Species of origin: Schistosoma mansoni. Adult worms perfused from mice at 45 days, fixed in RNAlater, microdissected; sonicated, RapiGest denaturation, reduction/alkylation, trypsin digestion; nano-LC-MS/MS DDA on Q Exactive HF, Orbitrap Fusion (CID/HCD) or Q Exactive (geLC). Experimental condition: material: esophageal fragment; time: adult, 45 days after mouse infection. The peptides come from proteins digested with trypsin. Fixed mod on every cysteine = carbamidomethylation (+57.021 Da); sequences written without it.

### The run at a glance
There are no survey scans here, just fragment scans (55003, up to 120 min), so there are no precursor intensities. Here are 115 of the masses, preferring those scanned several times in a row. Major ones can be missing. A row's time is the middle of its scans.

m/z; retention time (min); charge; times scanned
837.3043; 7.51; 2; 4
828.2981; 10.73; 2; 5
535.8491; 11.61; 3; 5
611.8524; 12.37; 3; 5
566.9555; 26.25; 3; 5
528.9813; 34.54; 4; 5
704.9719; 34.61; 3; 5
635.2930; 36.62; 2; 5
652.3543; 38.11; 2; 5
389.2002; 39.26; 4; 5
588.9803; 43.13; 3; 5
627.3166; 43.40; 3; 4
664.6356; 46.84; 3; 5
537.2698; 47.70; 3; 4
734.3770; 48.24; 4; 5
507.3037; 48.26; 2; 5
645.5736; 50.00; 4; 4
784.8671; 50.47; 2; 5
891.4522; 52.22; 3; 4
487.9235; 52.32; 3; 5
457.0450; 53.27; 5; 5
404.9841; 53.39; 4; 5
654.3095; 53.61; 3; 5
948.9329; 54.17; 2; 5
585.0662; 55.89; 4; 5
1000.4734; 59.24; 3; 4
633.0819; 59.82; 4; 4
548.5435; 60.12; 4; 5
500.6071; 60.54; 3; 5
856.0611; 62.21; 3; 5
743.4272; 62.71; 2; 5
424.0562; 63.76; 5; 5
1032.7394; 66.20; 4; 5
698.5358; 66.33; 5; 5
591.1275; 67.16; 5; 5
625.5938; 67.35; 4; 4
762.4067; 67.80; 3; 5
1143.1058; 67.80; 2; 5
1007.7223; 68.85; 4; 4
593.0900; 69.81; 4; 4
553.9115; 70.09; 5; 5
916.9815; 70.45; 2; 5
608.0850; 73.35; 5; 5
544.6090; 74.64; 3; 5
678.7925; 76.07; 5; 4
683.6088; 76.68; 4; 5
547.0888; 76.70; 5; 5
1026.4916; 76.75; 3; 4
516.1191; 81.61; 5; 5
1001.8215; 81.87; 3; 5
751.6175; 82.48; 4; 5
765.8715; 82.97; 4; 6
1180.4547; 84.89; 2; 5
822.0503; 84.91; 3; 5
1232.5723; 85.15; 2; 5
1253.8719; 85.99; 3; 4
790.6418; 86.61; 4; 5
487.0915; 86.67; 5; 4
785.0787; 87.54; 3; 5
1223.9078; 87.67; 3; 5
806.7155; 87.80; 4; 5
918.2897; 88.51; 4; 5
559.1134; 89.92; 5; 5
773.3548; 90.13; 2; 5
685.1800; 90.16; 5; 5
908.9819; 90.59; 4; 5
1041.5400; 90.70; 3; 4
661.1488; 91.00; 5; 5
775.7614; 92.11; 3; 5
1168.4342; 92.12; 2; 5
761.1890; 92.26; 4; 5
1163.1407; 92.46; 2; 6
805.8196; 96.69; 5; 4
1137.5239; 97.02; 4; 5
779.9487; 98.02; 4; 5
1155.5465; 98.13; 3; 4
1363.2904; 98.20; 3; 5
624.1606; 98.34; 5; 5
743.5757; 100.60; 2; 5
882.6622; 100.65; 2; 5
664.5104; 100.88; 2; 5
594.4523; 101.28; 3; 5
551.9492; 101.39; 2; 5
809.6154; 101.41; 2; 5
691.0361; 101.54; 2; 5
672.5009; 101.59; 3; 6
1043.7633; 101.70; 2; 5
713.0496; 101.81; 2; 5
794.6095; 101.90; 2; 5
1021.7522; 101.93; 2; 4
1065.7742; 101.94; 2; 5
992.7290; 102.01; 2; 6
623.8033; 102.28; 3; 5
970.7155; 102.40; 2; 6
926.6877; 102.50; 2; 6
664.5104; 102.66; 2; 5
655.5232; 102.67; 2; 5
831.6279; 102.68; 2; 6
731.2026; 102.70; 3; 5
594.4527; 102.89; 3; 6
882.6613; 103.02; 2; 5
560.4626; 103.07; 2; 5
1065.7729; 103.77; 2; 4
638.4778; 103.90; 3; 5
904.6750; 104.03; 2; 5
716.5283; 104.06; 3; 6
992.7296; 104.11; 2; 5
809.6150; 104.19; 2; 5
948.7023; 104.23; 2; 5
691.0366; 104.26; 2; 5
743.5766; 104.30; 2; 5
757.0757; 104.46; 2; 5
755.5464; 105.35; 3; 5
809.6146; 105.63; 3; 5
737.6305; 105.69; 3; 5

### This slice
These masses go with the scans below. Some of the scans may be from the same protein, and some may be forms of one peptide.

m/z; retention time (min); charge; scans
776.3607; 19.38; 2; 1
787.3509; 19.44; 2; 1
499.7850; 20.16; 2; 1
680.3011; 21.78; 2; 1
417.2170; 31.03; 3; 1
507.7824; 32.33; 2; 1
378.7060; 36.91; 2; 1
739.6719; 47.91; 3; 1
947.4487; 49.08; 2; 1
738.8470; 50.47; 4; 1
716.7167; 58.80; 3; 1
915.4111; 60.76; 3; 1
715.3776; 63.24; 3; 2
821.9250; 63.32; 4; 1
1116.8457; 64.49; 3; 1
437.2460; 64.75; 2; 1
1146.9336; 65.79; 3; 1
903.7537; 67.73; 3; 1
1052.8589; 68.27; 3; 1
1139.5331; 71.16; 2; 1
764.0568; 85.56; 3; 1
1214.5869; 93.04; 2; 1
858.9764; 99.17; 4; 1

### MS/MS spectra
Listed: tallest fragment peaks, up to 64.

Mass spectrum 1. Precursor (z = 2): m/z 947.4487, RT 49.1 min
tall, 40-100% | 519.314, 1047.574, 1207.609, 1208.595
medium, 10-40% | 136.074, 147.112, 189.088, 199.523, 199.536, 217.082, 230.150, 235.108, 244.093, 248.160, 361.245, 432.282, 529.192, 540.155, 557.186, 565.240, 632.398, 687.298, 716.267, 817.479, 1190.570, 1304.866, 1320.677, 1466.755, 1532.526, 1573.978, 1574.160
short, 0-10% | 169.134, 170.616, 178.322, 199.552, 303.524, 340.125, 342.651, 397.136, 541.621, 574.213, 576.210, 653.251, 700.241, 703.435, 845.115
Hits:
#1 SEENNLCTENAISAITK (confident)
Identified fragments: y11 (1207.609); y10 (1047.574); y5 (519.314); y2 (248.160); y12 (1320.677); b2 (217.082); a2 (189.088); y4 (432.282); y1 (147.112); b5-NH3 (557.186); y3 (361.245); y6 (632.398); y2-H2O (230.150); y8 (817.479); y11-NH3 (1190.570); internal EN (244.093); b6 (687.298); y7 (703.435); b5 (574.213)

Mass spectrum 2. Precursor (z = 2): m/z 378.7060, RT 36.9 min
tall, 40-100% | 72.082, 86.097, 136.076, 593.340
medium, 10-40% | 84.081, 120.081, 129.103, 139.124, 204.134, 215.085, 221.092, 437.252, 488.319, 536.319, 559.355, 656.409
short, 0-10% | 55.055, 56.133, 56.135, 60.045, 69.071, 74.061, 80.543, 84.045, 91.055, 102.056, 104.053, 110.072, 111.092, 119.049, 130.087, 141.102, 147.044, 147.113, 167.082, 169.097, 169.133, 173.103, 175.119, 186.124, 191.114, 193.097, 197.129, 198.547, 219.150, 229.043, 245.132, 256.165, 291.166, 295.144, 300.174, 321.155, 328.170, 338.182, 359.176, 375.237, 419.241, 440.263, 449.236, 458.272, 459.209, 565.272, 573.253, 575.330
Hits: no peptide assigned

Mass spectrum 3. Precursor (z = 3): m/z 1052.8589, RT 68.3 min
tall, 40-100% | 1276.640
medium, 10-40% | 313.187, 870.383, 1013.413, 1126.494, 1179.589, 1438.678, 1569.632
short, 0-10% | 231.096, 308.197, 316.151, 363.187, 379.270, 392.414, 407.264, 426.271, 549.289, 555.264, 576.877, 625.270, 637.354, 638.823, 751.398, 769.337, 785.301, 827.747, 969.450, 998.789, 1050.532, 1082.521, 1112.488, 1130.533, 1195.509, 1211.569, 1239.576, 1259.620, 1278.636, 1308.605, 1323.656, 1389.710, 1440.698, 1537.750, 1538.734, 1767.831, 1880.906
Hits:
#1 AQILPNHFECIDVTEIPPIVTENYSEK (confident)
Identified fragments: y11 (1276.640); b3 (313.187); b12 (1438.678); y10 (1179.589); y7 (870.383); b15 (1767.831); y8 (969.450); b16 (1880.906); internal PPIV (407.264); b9 (1050.532); internal TE (231.096); b4 (426.271); b11 (1323.656); b13 (1537.750); y11-NH3 (1259.620); internal IPP (308.197); y22-H2O(2+) (1308.605); internal PNHFE (625.270); internal PNHFEC (785.301); y11(2+) (638.823); internal DVT (316.151); y6 (769.337); y3 (363.187); internal PPIVTE (637.354)

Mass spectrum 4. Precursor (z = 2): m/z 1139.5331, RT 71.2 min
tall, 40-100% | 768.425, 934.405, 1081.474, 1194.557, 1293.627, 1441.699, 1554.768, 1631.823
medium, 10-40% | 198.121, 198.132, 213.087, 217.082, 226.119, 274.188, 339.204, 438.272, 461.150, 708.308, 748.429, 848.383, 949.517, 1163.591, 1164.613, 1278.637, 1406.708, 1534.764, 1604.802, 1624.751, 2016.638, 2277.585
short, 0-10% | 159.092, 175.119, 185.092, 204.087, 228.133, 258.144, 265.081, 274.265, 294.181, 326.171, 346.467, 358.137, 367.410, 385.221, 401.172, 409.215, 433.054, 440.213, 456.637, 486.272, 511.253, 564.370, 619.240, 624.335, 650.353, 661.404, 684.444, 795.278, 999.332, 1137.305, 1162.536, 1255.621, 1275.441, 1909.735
Hits:
#1 SEEDWPQIVIFPEGTCTNR (fairly confident)
Identified fragments: y8 (934.405); y10 (1194.557); y11 (1293.627); y14 (1631.823); y9 (1081.474); b12 (1441.699); internal PQ (226.119); internal PQIV (438.272); y12 (1406.708); internal PQI (339.204); b2 (217.082); y6 (708.308); y13 (1534.764); b4 (461.150); y1 (175.119); imm. W (159.092)

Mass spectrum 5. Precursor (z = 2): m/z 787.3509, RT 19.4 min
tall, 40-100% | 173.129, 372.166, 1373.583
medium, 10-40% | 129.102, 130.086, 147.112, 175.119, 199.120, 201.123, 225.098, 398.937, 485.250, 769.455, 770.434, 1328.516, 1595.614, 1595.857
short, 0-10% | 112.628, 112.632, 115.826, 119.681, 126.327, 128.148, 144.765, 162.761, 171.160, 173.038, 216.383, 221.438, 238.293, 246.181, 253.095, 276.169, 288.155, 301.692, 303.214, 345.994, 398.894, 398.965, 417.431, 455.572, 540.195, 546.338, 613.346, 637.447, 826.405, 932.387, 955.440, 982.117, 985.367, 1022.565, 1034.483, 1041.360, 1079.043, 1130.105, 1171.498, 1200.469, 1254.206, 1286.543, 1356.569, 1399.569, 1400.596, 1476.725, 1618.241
Hits:
#1 TVSDDTESQQSQVK with a sodium ion in place of a proton (+21.982 Da); the site is not settled (fairly confident)
Identified fragments: a2 (173.129); y12 (1373.583); b12 (1328.516); b2 (201.123); y1-H2O (129.102); y1 (147.112); y1-NH3 (130.086); y11 (1286.543); y8 (955.440); y12-NH3 (1356.569); y2 (246.181); b11 (1200.469); b9 (985.367); y10 (1171.498); b3 (288.155)

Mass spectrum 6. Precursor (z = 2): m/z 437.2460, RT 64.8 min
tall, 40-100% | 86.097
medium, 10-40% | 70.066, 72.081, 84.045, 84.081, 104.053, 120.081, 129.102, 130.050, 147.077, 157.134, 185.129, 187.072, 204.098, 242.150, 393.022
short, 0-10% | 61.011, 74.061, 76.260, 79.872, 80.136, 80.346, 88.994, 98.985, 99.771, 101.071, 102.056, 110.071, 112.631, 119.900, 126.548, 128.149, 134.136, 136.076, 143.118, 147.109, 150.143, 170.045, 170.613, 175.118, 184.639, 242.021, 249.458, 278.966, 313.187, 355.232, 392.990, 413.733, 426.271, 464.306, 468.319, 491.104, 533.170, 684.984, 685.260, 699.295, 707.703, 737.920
Hits:
#1 ALGIALMGQ (confident)
Identified fragments: imm. L/I (86.097); y2 (204.098); a2 (157.134); b3 (242.150); y1 (147.077); y1-NH3 (130.050); imm. Q-NH3 (84.045); imm. M (104.053); y2-NH3 (187.072); b2 (185.129); b5 (426.271); b4 (355.232); imm. Q (101.071)

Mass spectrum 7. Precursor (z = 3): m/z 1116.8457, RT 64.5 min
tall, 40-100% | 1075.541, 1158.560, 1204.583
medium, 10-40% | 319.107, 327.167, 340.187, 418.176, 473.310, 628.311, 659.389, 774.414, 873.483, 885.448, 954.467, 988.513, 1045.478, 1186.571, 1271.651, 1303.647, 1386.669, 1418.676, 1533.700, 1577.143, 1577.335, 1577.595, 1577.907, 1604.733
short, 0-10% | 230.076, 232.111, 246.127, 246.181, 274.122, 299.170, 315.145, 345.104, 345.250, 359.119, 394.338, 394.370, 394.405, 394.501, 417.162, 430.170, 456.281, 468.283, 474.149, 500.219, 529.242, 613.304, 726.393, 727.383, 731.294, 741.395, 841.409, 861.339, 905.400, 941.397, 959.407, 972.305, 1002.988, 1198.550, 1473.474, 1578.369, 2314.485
Hits:
#1 SACVKPEICILDNDEADDVESDVDWQVVK (confident)
Identified fragments: y10 (1204.583); y9 (1075.541); b10 (1158.560); y6 (774.414); y5 (659.389); b9 (1045.478); y13 (1533.700); y11 (1303.647); b3 (319.107); y14 (1604.733); b4 (418.176); b8 (885.448); y7 (873.483); b11 (1271.651); y12 (1418.676); y8 (988.513); internal PEI (340.187); b12 (1386.669); y10-H2O (1186.571); y4 (473.310); y2 (246.181); internal IC-CO (246.127); internal IC (274.122); y3 (345.250); internal PEIC (500.219); internal NDE (359.119); y4-NH3 (456.281); internal PEICI (613.304); internal DN (230.076); internal DWQ (430.170); b5-NH3 (529.242); internal WQ (315.145); internal DNDE (474.149); internal SDVD (417.162); internal KPEI (468.283); internal DND (345.104)

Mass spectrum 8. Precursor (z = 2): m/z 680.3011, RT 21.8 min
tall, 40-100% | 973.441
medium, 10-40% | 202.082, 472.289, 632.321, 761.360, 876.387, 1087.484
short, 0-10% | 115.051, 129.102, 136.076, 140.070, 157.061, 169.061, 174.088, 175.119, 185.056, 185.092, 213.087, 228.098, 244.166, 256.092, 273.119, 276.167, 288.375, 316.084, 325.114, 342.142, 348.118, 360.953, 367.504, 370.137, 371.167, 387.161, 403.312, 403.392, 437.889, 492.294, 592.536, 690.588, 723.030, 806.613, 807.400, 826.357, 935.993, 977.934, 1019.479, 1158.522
Hits:
#1 SNANPDECPVTR (confident)
Identified fragments: y8 (973.441); b2 (202.082); y6 (761.360); y9 (1087.484); y4 (472.289); y5 (632.321); y7 (876.387); b3 (273.119); y1 (175.119); y10 (1158.522); b2-NH3 (185.056); internal PD (213.087); b4-NH3 (370.137); y2 (276.167); internal PD-CO (185.092); b4 (387.161); a2 (174.088); b3-NH3 (256.092)

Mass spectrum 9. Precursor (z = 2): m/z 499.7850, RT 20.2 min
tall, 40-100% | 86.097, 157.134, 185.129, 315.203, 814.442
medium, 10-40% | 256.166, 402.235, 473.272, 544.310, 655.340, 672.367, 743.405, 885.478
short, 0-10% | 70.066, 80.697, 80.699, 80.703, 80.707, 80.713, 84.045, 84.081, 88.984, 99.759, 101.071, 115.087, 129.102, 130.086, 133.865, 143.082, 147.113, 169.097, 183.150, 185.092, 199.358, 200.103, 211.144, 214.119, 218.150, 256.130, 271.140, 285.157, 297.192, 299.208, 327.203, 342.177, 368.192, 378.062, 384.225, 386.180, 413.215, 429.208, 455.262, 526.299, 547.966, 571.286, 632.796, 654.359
Hits:
#1 IAAAQAASPAK (confident)
Identified fragments: imm. L/I (86.097); y9 (814.442); b2 (185.129); y3 (315.203); a2 (157.134); y6 (544.310); y8 (743.405); y10 (885.478); y4 (402.235); b3 (256.166); y7 (672.367); y5 (473.272); y7-NH3 (655.340); y1 (147.113); internal AA (143.082); internal AA-CO (115.087); internal AAAQ (342.177); internal AQ (200.103); y1-H2O (129.102); internal AAQ (271.140); imm. Q (101.071); y7-H2O (654.359); imm. P (70.066); imm. K-NH3 (84.081); y2 (218.150); internal PA (169.097); b5 (455.262); y3-H2O (297.192); y1-NH3 (130.086); internal AAA (214.119); imm. Q-NH3 (84.045); internal ASP (256.130); b6 (526.299); internal SP (185.092); a4 (299.208); b4 (327.203); y4-H2O (384.225)

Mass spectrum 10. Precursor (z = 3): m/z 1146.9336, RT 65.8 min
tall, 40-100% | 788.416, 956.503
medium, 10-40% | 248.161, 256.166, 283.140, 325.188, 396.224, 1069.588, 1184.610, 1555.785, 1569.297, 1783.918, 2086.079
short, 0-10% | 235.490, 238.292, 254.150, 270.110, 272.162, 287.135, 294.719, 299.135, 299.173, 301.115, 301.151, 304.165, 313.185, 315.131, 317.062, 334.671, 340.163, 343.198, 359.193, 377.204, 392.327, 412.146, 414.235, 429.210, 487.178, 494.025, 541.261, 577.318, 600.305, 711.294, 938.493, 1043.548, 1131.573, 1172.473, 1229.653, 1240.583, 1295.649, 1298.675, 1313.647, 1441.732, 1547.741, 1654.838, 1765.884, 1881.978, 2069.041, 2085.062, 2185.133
Hits:
#1 AAISAQGEDGQLLVGFVQVNKEDLPAPNSLETK (confident)
Identified fragments: y9 (956.503); y7 (788.416); y10 (1069.588); y19 (2086.079); internal APN (283.140); y14 (1555.785); b5-H2O (396.224); b3 (256.166); y2 (248.161); b4-H2O (325.188); y11 (1184.610); y19-NH3 (2069.041); y12 (1313.647); y5 (577.318); y20 (2185.133); y16-NH3 (1765.884); y17 (1881.978); b5 (414.235); internal AIS-H2O (254.150); y15 (1654.838); internal DGQ (301.115); internal SAQ (287.135); b4 (343.198); y19(2+) (1043.548); y12-H2O (1295.649); y13 (1441.732); internal GQL (299.173); y9-H2O (938.493); y3 (377.204); y3-H2O (359.193); internal PNS (299.135); internal PNSLE (541.261); internal QGE (315.131); internal AIS (272.162); internal VGF (304.165)

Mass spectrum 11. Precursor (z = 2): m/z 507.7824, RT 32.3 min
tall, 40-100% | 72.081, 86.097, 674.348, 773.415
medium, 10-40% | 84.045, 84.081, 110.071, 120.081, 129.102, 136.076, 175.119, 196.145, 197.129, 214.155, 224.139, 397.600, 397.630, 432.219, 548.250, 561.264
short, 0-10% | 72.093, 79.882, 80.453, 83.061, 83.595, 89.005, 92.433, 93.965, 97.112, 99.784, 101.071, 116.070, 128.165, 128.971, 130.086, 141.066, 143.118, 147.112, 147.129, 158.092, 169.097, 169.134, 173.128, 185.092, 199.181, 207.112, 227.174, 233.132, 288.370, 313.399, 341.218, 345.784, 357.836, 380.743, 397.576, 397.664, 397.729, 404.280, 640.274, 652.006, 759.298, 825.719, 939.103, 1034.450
Hits:
#1 QLVLEQER (confident)
Identified fragments: imm. L/I (86.097); y6 (773.415); y5 (674.348); imm. V (72.081); y4 (561.264); a2 (214.155); y1 (175.119); imm. E-H2O (84.045); b2-H2O (224.139); y3 (432.219); a1 (101.071); y1-NH3 (158.092); b3 (341.218)

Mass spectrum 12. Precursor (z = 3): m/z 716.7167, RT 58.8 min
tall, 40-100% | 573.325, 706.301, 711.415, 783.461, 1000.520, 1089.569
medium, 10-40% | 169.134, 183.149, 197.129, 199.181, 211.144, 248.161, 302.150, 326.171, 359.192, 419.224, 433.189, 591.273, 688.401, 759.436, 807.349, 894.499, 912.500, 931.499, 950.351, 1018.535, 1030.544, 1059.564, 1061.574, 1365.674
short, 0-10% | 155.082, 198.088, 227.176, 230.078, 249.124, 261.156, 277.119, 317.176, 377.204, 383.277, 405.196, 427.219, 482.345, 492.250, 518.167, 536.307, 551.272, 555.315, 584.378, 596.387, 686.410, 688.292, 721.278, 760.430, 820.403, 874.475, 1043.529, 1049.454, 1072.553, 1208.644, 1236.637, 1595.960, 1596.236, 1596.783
Hits:
#1 RLLVNDYGSAFEPLPVETK (confident)
Identified fragments: y5 (573.325); y7 (783.461); b6 (711.415); b10 (1089.569); b9-H2O (1000.520); a10 (1061.574); b9 (1018.535); internal PL-CO (183.149); internal LL-CO (199.181); b8 (931.499); internal PVE (326.171); y9 (1059.564); y8-H2O (894.499); b12 (1365.674); y8 (912.500); internal PV (197.129); y2 (248.161); y3-H2O (359.192); internal PV-CO (169.134); internal PL (211.144); b5 (596.387); y5-H2O (555.315); y3 (377.204); b4 (482.345); internal FE (277.119); b7 (874.475); a11 (1208.644); internal FE-CO (249.124); internal LL (227.176); b11 (1236.637); internal PVET (427.219); b3 (383.277); internal ND (230.078); internal PLPVE (536.307); b10-NH3 (1072.553); y6 (686.410)

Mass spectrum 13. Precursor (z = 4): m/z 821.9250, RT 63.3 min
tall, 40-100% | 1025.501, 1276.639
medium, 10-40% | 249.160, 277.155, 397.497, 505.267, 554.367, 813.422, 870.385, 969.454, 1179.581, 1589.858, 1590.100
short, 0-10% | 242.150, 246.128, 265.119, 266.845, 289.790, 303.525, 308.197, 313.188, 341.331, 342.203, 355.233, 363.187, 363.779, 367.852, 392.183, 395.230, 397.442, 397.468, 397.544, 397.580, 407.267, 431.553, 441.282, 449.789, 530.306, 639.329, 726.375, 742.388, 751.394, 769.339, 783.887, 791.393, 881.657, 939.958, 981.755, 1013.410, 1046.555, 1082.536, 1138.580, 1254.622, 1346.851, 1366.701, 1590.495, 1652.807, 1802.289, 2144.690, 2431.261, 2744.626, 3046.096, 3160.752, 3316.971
Compared with scan 3, the neutral mass is about 128.12 Da heavier. The peaks in common include that scan's y3, y6, y7, y8, y10 and y11.
Hits:
#1 KAQILPNHFECIDVTEIPPIVTENYSEK (fairly confident)
Identified fragments: y11 (1276.639); y10 (1179.581); y8 (969.454); y7 (870.385); b5 (554.367); y9 (1082.536); internal IPP (308.197); b4 (441.282); y6 (769.339); b13(2+) (783.887); y3 (363.187); b16-NH3(2+) (939.958); b12(2+) (726.375); internal AQI (313.188); internal PPIV (407.267); internal QIL (355.233)
Apparently also in the isolation window: YLLDLPDAPDINQR, charge 2, m/z 821.93; its peaks: b2 (277.155); b4 (505.267); y4 (530.306); y6 (742.388); y7 (813.422); y9 (1025.501); y10 (1138.580); y12 (1366.701)

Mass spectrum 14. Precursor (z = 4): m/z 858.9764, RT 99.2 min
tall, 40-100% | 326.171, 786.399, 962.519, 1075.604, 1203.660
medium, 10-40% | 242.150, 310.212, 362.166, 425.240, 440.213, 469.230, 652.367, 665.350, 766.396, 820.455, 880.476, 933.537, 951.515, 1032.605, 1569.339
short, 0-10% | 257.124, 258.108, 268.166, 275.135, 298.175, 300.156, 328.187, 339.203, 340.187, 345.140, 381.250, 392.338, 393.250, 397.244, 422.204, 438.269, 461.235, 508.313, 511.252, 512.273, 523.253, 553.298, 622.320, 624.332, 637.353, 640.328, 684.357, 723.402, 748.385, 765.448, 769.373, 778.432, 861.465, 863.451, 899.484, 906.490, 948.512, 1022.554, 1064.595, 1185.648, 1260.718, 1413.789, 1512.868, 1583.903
Hits:
#1 TPVPIEEPVIQPLVAPVAGDIVLDAIPEVVSQQ (confident)
Identified fragments: b9 (962.519); b11 (1203.660); y7 (786.399); internal EPV (326.171); b10 (1075.604); b7 (766.396); internal PEVV (425.240); internal PVAGD (440.213); internal PVPIEE (665.350); internal VPI (310.212); internal IQ (242.150); y3 (362.166); internal PIEE (469.230); internal PVAGDI (553.298); b15 (1583.903); internal PLVA (381.250); y2-NH3 (258.108); y3-NH3 (345.140); internal PVIQ (438.269); b6 (637.353); b8 (863.451); b3 (298.175); y7-NH3 (769.373); internal DIV (328.187); y2-H2O (257.124); internal PEVVSQ (640.328); y4 (461.235); internal PEVVS (512.273); y8 (899.484); b11-H2O (1185.648); y2 (275.135); internal PIE (340.187); internal VAP (268.166); b14 (1512.868); internal IQP (339.203); b5 (508.313); b7-H2O (748.385); internal LDA (300.156); b13 (1413.789)

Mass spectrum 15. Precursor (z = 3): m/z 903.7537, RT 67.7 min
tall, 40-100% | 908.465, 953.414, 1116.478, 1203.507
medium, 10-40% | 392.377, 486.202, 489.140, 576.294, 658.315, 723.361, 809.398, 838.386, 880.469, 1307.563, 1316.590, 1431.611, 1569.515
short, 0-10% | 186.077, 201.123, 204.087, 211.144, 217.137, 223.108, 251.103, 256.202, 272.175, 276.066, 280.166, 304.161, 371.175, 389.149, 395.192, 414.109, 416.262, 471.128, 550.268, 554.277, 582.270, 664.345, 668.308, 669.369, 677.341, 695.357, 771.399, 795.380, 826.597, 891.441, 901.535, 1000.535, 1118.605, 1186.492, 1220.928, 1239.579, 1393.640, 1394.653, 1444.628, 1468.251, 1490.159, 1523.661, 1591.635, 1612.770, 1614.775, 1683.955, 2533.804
Hits:
#1 IMAEHLNVPLCDLSYDDFCQIR (confident)
Identified fragments: y9 (1203.507); b8 (908.465); y8 (1116.478); y7 (953.414); y5 (723.361); y6 (838.386); internal PLCD (486.202); b7 (809.398); y11 (1431.611); y10 (1316.590); a8 (880.469); y4 (576.294); internal PL (211.144); internal SY-CO (223.108); b5 (582.270); internal CD (276.066); b6 (695.357); b10 (1118.605); internal PLC (371.175); internal LCD (389.149); b8-NH3 (891.441); y12 (1591.635); internal LS (201.123); a2 (217.137); a5 (554.277); y9-NH3 (1186.492); internal SY (251.103); y3 (416.262); b6-H2O (677.341)

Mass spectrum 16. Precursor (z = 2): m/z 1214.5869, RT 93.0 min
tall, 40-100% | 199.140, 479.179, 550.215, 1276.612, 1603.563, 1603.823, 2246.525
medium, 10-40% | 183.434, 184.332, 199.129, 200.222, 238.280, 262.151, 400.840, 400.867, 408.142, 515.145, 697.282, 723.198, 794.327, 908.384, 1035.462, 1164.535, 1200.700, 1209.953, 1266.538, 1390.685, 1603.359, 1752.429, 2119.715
Hits:
#1 [Acetyl]-SDYAAFQTLLLQLQSSDNESR (fairly confident)
Identified fragments: b4 (479.179); b5 (550.215); y11 (1276.612); y14 (1603.823); y9 (1035.462); b8-H2O (908.384); y2 (262.151); b3 (408.142); y7 (794.327); b6 (697.282)

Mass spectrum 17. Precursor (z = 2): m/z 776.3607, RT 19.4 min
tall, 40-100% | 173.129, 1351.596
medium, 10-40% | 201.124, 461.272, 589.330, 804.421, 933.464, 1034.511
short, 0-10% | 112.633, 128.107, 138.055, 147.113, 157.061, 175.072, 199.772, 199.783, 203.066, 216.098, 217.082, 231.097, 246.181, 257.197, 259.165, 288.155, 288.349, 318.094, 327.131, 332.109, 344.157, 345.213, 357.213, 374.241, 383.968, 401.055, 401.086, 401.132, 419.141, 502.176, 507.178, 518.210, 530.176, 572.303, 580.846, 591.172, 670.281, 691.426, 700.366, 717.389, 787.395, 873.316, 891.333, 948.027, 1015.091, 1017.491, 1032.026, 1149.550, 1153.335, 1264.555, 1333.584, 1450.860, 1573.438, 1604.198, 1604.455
Relative to scan 5, this peptide measures about 21.98 Da lighter. The peaks in common include that scan's b2, b3, y1 and y2. Shifted by that mass: that scan's y8 to 933.464, y11 to 1264.555, y12 to 1351.596.
Hits:
#1 TVSDDTESQQSQVK (confident)
Identified fragments: a2 (173.129); y12 (1351.596); y7 (804.421); b2 (201.124); y8 (933.464); y9 (1034.511); y4 (461.272); y5 (589.330); y11 (1264.555); y6 (717.389); y12-H2O (1333.584); y1 (147.113); internal SDD (318.094); internal SQQ (344.157); y2 (246.181); internal SDDT (419.141); y6-NH3 (700.366); internal SQ (216.098); internal DT (217.082); internal SD (203.066); y5-NH3 (572.303); y7-NH3 (787.395); y3 (374.241); y9-NH3 (1017.491); b3 (288.155); y3-NH3 (357.213); internal SD-CO (175.072); internal DDT (332.109); b5 (518.210); internal TE (231.097)

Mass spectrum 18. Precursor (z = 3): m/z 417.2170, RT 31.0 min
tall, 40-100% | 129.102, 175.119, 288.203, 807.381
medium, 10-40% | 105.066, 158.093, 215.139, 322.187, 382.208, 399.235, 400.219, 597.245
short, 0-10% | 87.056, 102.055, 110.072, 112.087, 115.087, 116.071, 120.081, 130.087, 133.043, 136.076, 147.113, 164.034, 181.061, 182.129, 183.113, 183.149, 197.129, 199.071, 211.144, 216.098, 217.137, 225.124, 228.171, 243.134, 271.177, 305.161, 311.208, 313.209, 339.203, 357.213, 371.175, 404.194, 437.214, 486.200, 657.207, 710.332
Hits:
#1 SQVKPICDFR (confident)
Identified fragments: y1 (175.119); y6 (807.381); y2 (322.187); y1-NH3 (158.093); y4 (597.245); b2 (216.098); y5 (710.332); imm. F (120.081); y3 (437.214); imm. R-NH3 (112.087); imm. C(cam) (133.043); internal PICD (486.200); y6(2+) (404.194); y2-NH3 (305.161); b2-NH3 (199.071); internal PIC (371.175)

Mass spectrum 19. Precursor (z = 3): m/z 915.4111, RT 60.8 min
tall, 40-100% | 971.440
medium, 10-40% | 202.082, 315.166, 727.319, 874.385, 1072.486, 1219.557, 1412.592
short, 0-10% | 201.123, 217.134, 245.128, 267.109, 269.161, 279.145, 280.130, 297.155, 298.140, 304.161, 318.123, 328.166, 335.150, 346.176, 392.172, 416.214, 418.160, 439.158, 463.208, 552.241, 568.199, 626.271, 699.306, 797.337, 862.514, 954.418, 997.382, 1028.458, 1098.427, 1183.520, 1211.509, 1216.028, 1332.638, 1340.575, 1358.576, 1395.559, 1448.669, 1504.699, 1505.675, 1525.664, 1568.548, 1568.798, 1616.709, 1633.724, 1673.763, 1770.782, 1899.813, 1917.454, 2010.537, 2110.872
Hits:
#1 NSLTSDNIEHEGDIFTPFTYQCR (confident)
Identified fragments: y7 (971.440); y8 (1072.486); y5 (727.319); y9 (1219.557); b13 (1412.592); y6 (874.385); b3 (315.166); b2 (202.082); y4 (626.271); y12 (1504.699); b3-H2O (297.155); y13 (1633.724); y10 (1332.638); b14 (1525.664); y7-NH3 (954.418); b13-NH3 (1395.559); internal PF-CO (217.134); y3 (463.208); y14 (1770.782); y2 (335.150); internal FTP (346.176); b3-NH3 (298.140); internal HEGD (439.158); y13-NH3 (1616.709); internal EH (267.109); internal PF (245.128); b4 (416.214); internal TSDN (418.160); internal FTP-H2O (328.166); y2-NH3 (318.123); internal SL (201.123)

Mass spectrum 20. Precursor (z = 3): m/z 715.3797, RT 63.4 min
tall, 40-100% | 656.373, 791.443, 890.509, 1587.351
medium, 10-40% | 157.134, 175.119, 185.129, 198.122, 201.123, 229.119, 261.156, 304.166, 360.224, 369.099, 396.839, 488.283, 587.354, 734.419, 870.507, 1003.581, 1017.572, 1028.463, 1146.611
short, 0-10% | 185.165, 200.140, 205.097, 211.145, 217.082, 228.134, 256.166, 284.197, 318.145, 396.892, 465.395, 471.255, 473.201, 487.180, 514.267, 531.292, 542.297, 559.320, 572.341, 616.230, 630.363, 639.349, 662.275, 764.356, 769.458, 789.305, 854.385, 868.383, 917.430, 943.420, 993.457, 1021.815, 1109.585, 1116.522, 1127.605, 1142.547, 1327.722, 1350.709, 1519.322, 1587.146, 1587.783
Hits:
#1 AAISAQGEDGQLLVGFVQVNK (fairly confident)
Identified fragments: y7 (791.443); y8 (890.509); b11 (1028.463); y5 (587.354); y2 (261.156); y6 (734.419); y4 (488.283); internal VGF (304.166); y3 (360.224); b3 (256.166); y4-NH3 (471.255); b6 (542.297)
Apparently also in the isolation window: ALVEFTLPPSSLR, charge 2, m/z 715.41; its peaks: y1 (175.119); b2 (185.129); b3 (284.197); y5 (559.320); y6 (656.373); y7 (769.458); y8 (870.507); y9 (1017.572); y10 (1146.611)

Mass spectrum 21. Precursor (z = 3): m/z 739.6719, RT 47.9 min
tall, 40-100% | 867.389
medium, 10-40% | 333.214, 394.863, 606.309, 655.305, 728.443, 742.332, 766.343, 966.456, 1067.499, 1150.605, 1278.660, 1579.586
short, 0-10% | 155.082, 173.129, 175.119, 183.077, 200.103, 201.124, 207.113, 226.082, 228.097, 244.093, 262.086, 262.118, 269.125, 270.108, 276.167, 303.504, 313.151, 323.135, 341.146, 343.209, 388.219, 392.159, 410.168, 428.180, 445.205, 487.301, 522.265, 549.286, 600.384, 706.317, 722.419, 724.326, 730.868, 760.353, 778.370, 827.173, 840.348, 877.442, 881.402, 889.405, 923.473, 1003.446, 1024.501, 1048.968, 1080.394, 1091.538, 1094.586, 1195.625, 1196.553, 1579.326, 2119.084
Hits:
#1 QASASLDSFNETVTCGSESVK (confident)
Identified fragments: y8 (867.389); y10 (1067.499); y7 (766.343); y9 (966.456); y6 (606.309); b8-H2O (742.332); b7-H2O (655.305); y3 (333.214); b2 (200.103); b9-H2O (889.405); internal NE (244.093); internal SL-CO (173.129); b8 (760.353); internal NE-H2O (226.082); internal SL (201.124); b3-NH3 (270.108); internal FN (262.118); y5 (549.286); b2-NH3 (183.077); b10-H2O (1003.446); y11 (1196.553); internal TC (262.086); b5-NH3 (428.180); b4-NH3 (341.146); b3-H2O (269.125); b5 (445.205)

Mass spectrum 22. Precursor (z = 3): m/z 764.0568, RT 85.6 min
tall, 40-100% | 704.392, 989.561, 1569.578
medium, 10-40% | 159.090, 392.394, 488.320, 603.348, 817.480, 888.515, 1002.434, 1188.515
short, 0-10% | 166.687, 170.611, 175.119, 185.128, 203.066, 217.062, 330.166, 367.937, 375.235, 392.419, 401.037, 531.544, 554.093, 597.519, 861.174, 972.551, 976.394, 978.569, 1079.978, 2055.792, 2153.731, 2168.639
Hits:
#1 ALSDEDKENWITALTDLISR (confident)
Identified fragments: y9 (989.561); y6 (704.392); y7 (817.480); imm. W (159.090); y8 (888.515); y4 (488.320); b10 (1188.515); y5 (603.348); b9 (1002.434); b2 (185.128); y3 (375.235); y1 (175.119); internal LTD (330.166); internal SD (203.066)

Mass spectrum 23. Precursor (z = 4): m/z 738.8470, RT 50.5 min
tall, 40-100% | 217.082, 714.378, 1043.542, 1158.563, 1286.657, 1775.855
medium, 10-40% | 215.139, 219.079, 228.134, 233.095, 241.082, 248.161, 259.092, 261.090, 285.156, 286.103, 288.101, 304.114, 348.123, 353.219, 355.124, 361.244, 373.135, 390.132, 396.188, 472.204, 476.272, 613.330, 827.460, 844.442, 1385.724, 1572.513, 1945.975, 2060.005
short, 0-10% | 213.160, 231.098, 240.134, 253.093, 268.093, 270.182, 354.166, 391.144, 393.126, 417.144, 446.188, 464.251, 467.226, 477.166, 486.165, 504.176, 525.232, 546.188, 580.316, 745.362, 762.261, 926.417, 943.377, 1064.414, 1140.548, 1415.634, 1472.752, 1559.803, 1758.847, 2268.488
Hits:
#1 SESSMEELNGIDTSSVKDSELTHDLTK (confident)
Identified fragments: b2 (217.082); y11 (1286.657); y10 (1158.563); y16 (1775.855); y9 (1043.542); y6 (714.378); b4-H2O (373.135); y5 (613.330); y7 (827.460); y19 (2060.005); y3 (361.244); y18 (1945.975); b3-H2O (286.103); internal EE (259.092); internal ME (261.090); b3 (304.114); y4 (476.272); internal MEE (390.132); y12 (1385.724); internal LNG (285.156); internal LT (215.139); internal ME-CO (233.095); internal EE-H2O (241.082); internal SM (219.079); y2 (248.161); internal LN (228.134); internal SME (348.123); b7-H2O (762.261); internal EE-CO (231.098); b5-H2O (504.176); b10 (1064.414); internal SMEE (477.166); internal HD (253.093); y10-H2O (1140.548); y14 (1559.803); y16-NH3 (1758.847); y13 (1472.752); b4 (391.144); internal LTHD (467.226)

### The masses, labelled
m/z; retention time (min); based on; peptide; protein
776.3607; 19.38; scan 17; TVSDDTESQQSQVK; Mucin-5AC-like (G4VSD6)
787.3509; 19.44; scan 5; TVSDDTESQQSQVK plus a sodium ion in place of a proton (+21.982 Da), site not determined; Mucin-5AC-like (G4VSD6)
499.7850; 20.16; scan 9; IAAAQAASPAK; Mucin-5AC-like (G4VSD6)
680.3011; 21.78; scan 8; SNANPDECPVTR; Mucin-5AC-like (G4VSD6)
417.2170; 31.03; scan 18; SQVKPICDFR; Acetyltransferase-related (G4VTW0)
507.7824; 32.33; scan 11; QLVLEQER; Putative oxysterol-binding protein 1 (G4VD90)
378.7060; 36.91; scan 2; unknown; -
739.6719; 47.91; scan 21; QASASLDSFNETVTCGSESVK; Mucin-5AC-like (G4VSD6)
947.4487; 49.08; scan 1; SEENNLCTENAISAITK; Putative importin-beta 3 (A0A3Q0KE26)
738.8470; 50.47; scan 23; SESSMEELNGIDTSSVKDSELTHDLTK; Mucin-5AC-like (G4VSD6)
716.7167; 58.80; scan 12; RLLVNDYGSAFEPLPVETK; Putative importin-beta 3 (A0A3Q0KE26)
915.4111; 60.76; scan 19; NSLTSDNIEHEGDIFTPFTYQCR; Acetyltransferase-related (G4VTW0)
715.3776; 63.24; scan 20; AAISAQGEDGQLLVGFVQVNK; Mucin-5AC-like (G4VSD6)
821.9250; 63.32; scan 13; KAQILPNHFECIDVTEIPPIVTENYSEK; Acetyltransferase-related (G4VTW0)
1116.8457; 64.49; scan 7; SACVKPEICILDNDEADDVESDVDWQVVK; Putative importin-beta 3 (A0A3Q0KE26)
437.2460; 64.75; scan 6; ALGIALMGQ; Putative importin-beta 3 (A0A3Q0KE26)
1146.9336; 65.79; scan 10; AAISAQGEDGQLLVGFVQVNKEDLPAPNSLETK; Mucin-5AC-like (G4VSD6)
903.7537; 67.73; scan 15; IMAEHLNVPLCDLSYDDFCQIR; Acetyltransferase-related (G4VTW0)
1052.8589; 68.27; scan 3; AQILPNHFECIDVTEIPPIVTENYSEK; Acetyltransferase-related (G4VTW0)
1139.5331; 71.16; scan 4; SEEDWPQIVIFPEGTCTNR; Acetyltransferase-related (G4VTW0)
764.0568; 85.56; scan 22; ALSDEDKENWITALTDLISR; Putative oxysterol-binding protein 1 (G4VD90)
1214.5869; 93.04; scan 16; [Acetyl]-SDYAAFQTLLLQLQSSDNESR; Putative importin-beta 3 (A0A3Q0KE26)
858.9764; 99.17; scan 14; TPVPIEEPVIQPLVAPVAGDIVLDAIPEVVSQQ; Mucin-5AC-like (G4VSD6)

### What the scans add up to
- Scans 1, 6, 7, 12 and 16: 5 peptides of Putative importin-beta 3 (A0A3Q0KE26). These scans cover residues 2-22, 64-82, 632-660, 961-977 and 1119-1127 of its 1127 residues.
- Scans 3, 4, 13, 15, 18 and 19: 6 peptides of Acetyltransferase-related (G4VTW0). These scans cover residues 19-41, 87-96, 201-219, 302-323 and 590-617 of its 640 residues.
- Scans 5, 8, 9, 10, 14, 17, 20, 21 and 23: 8 peptides of Mucin-5AC-like (G4VSD6). These scans cover residues 5-16, 22-32, 48-88, 155-208 and 250-282 of its 282 residues.
- Scans 11 and 22: 2 peptides of Putative oxysterol-binding protein 1 (G4VD90). These scans cover residues 80-99 and 349-356 of its 920 residues.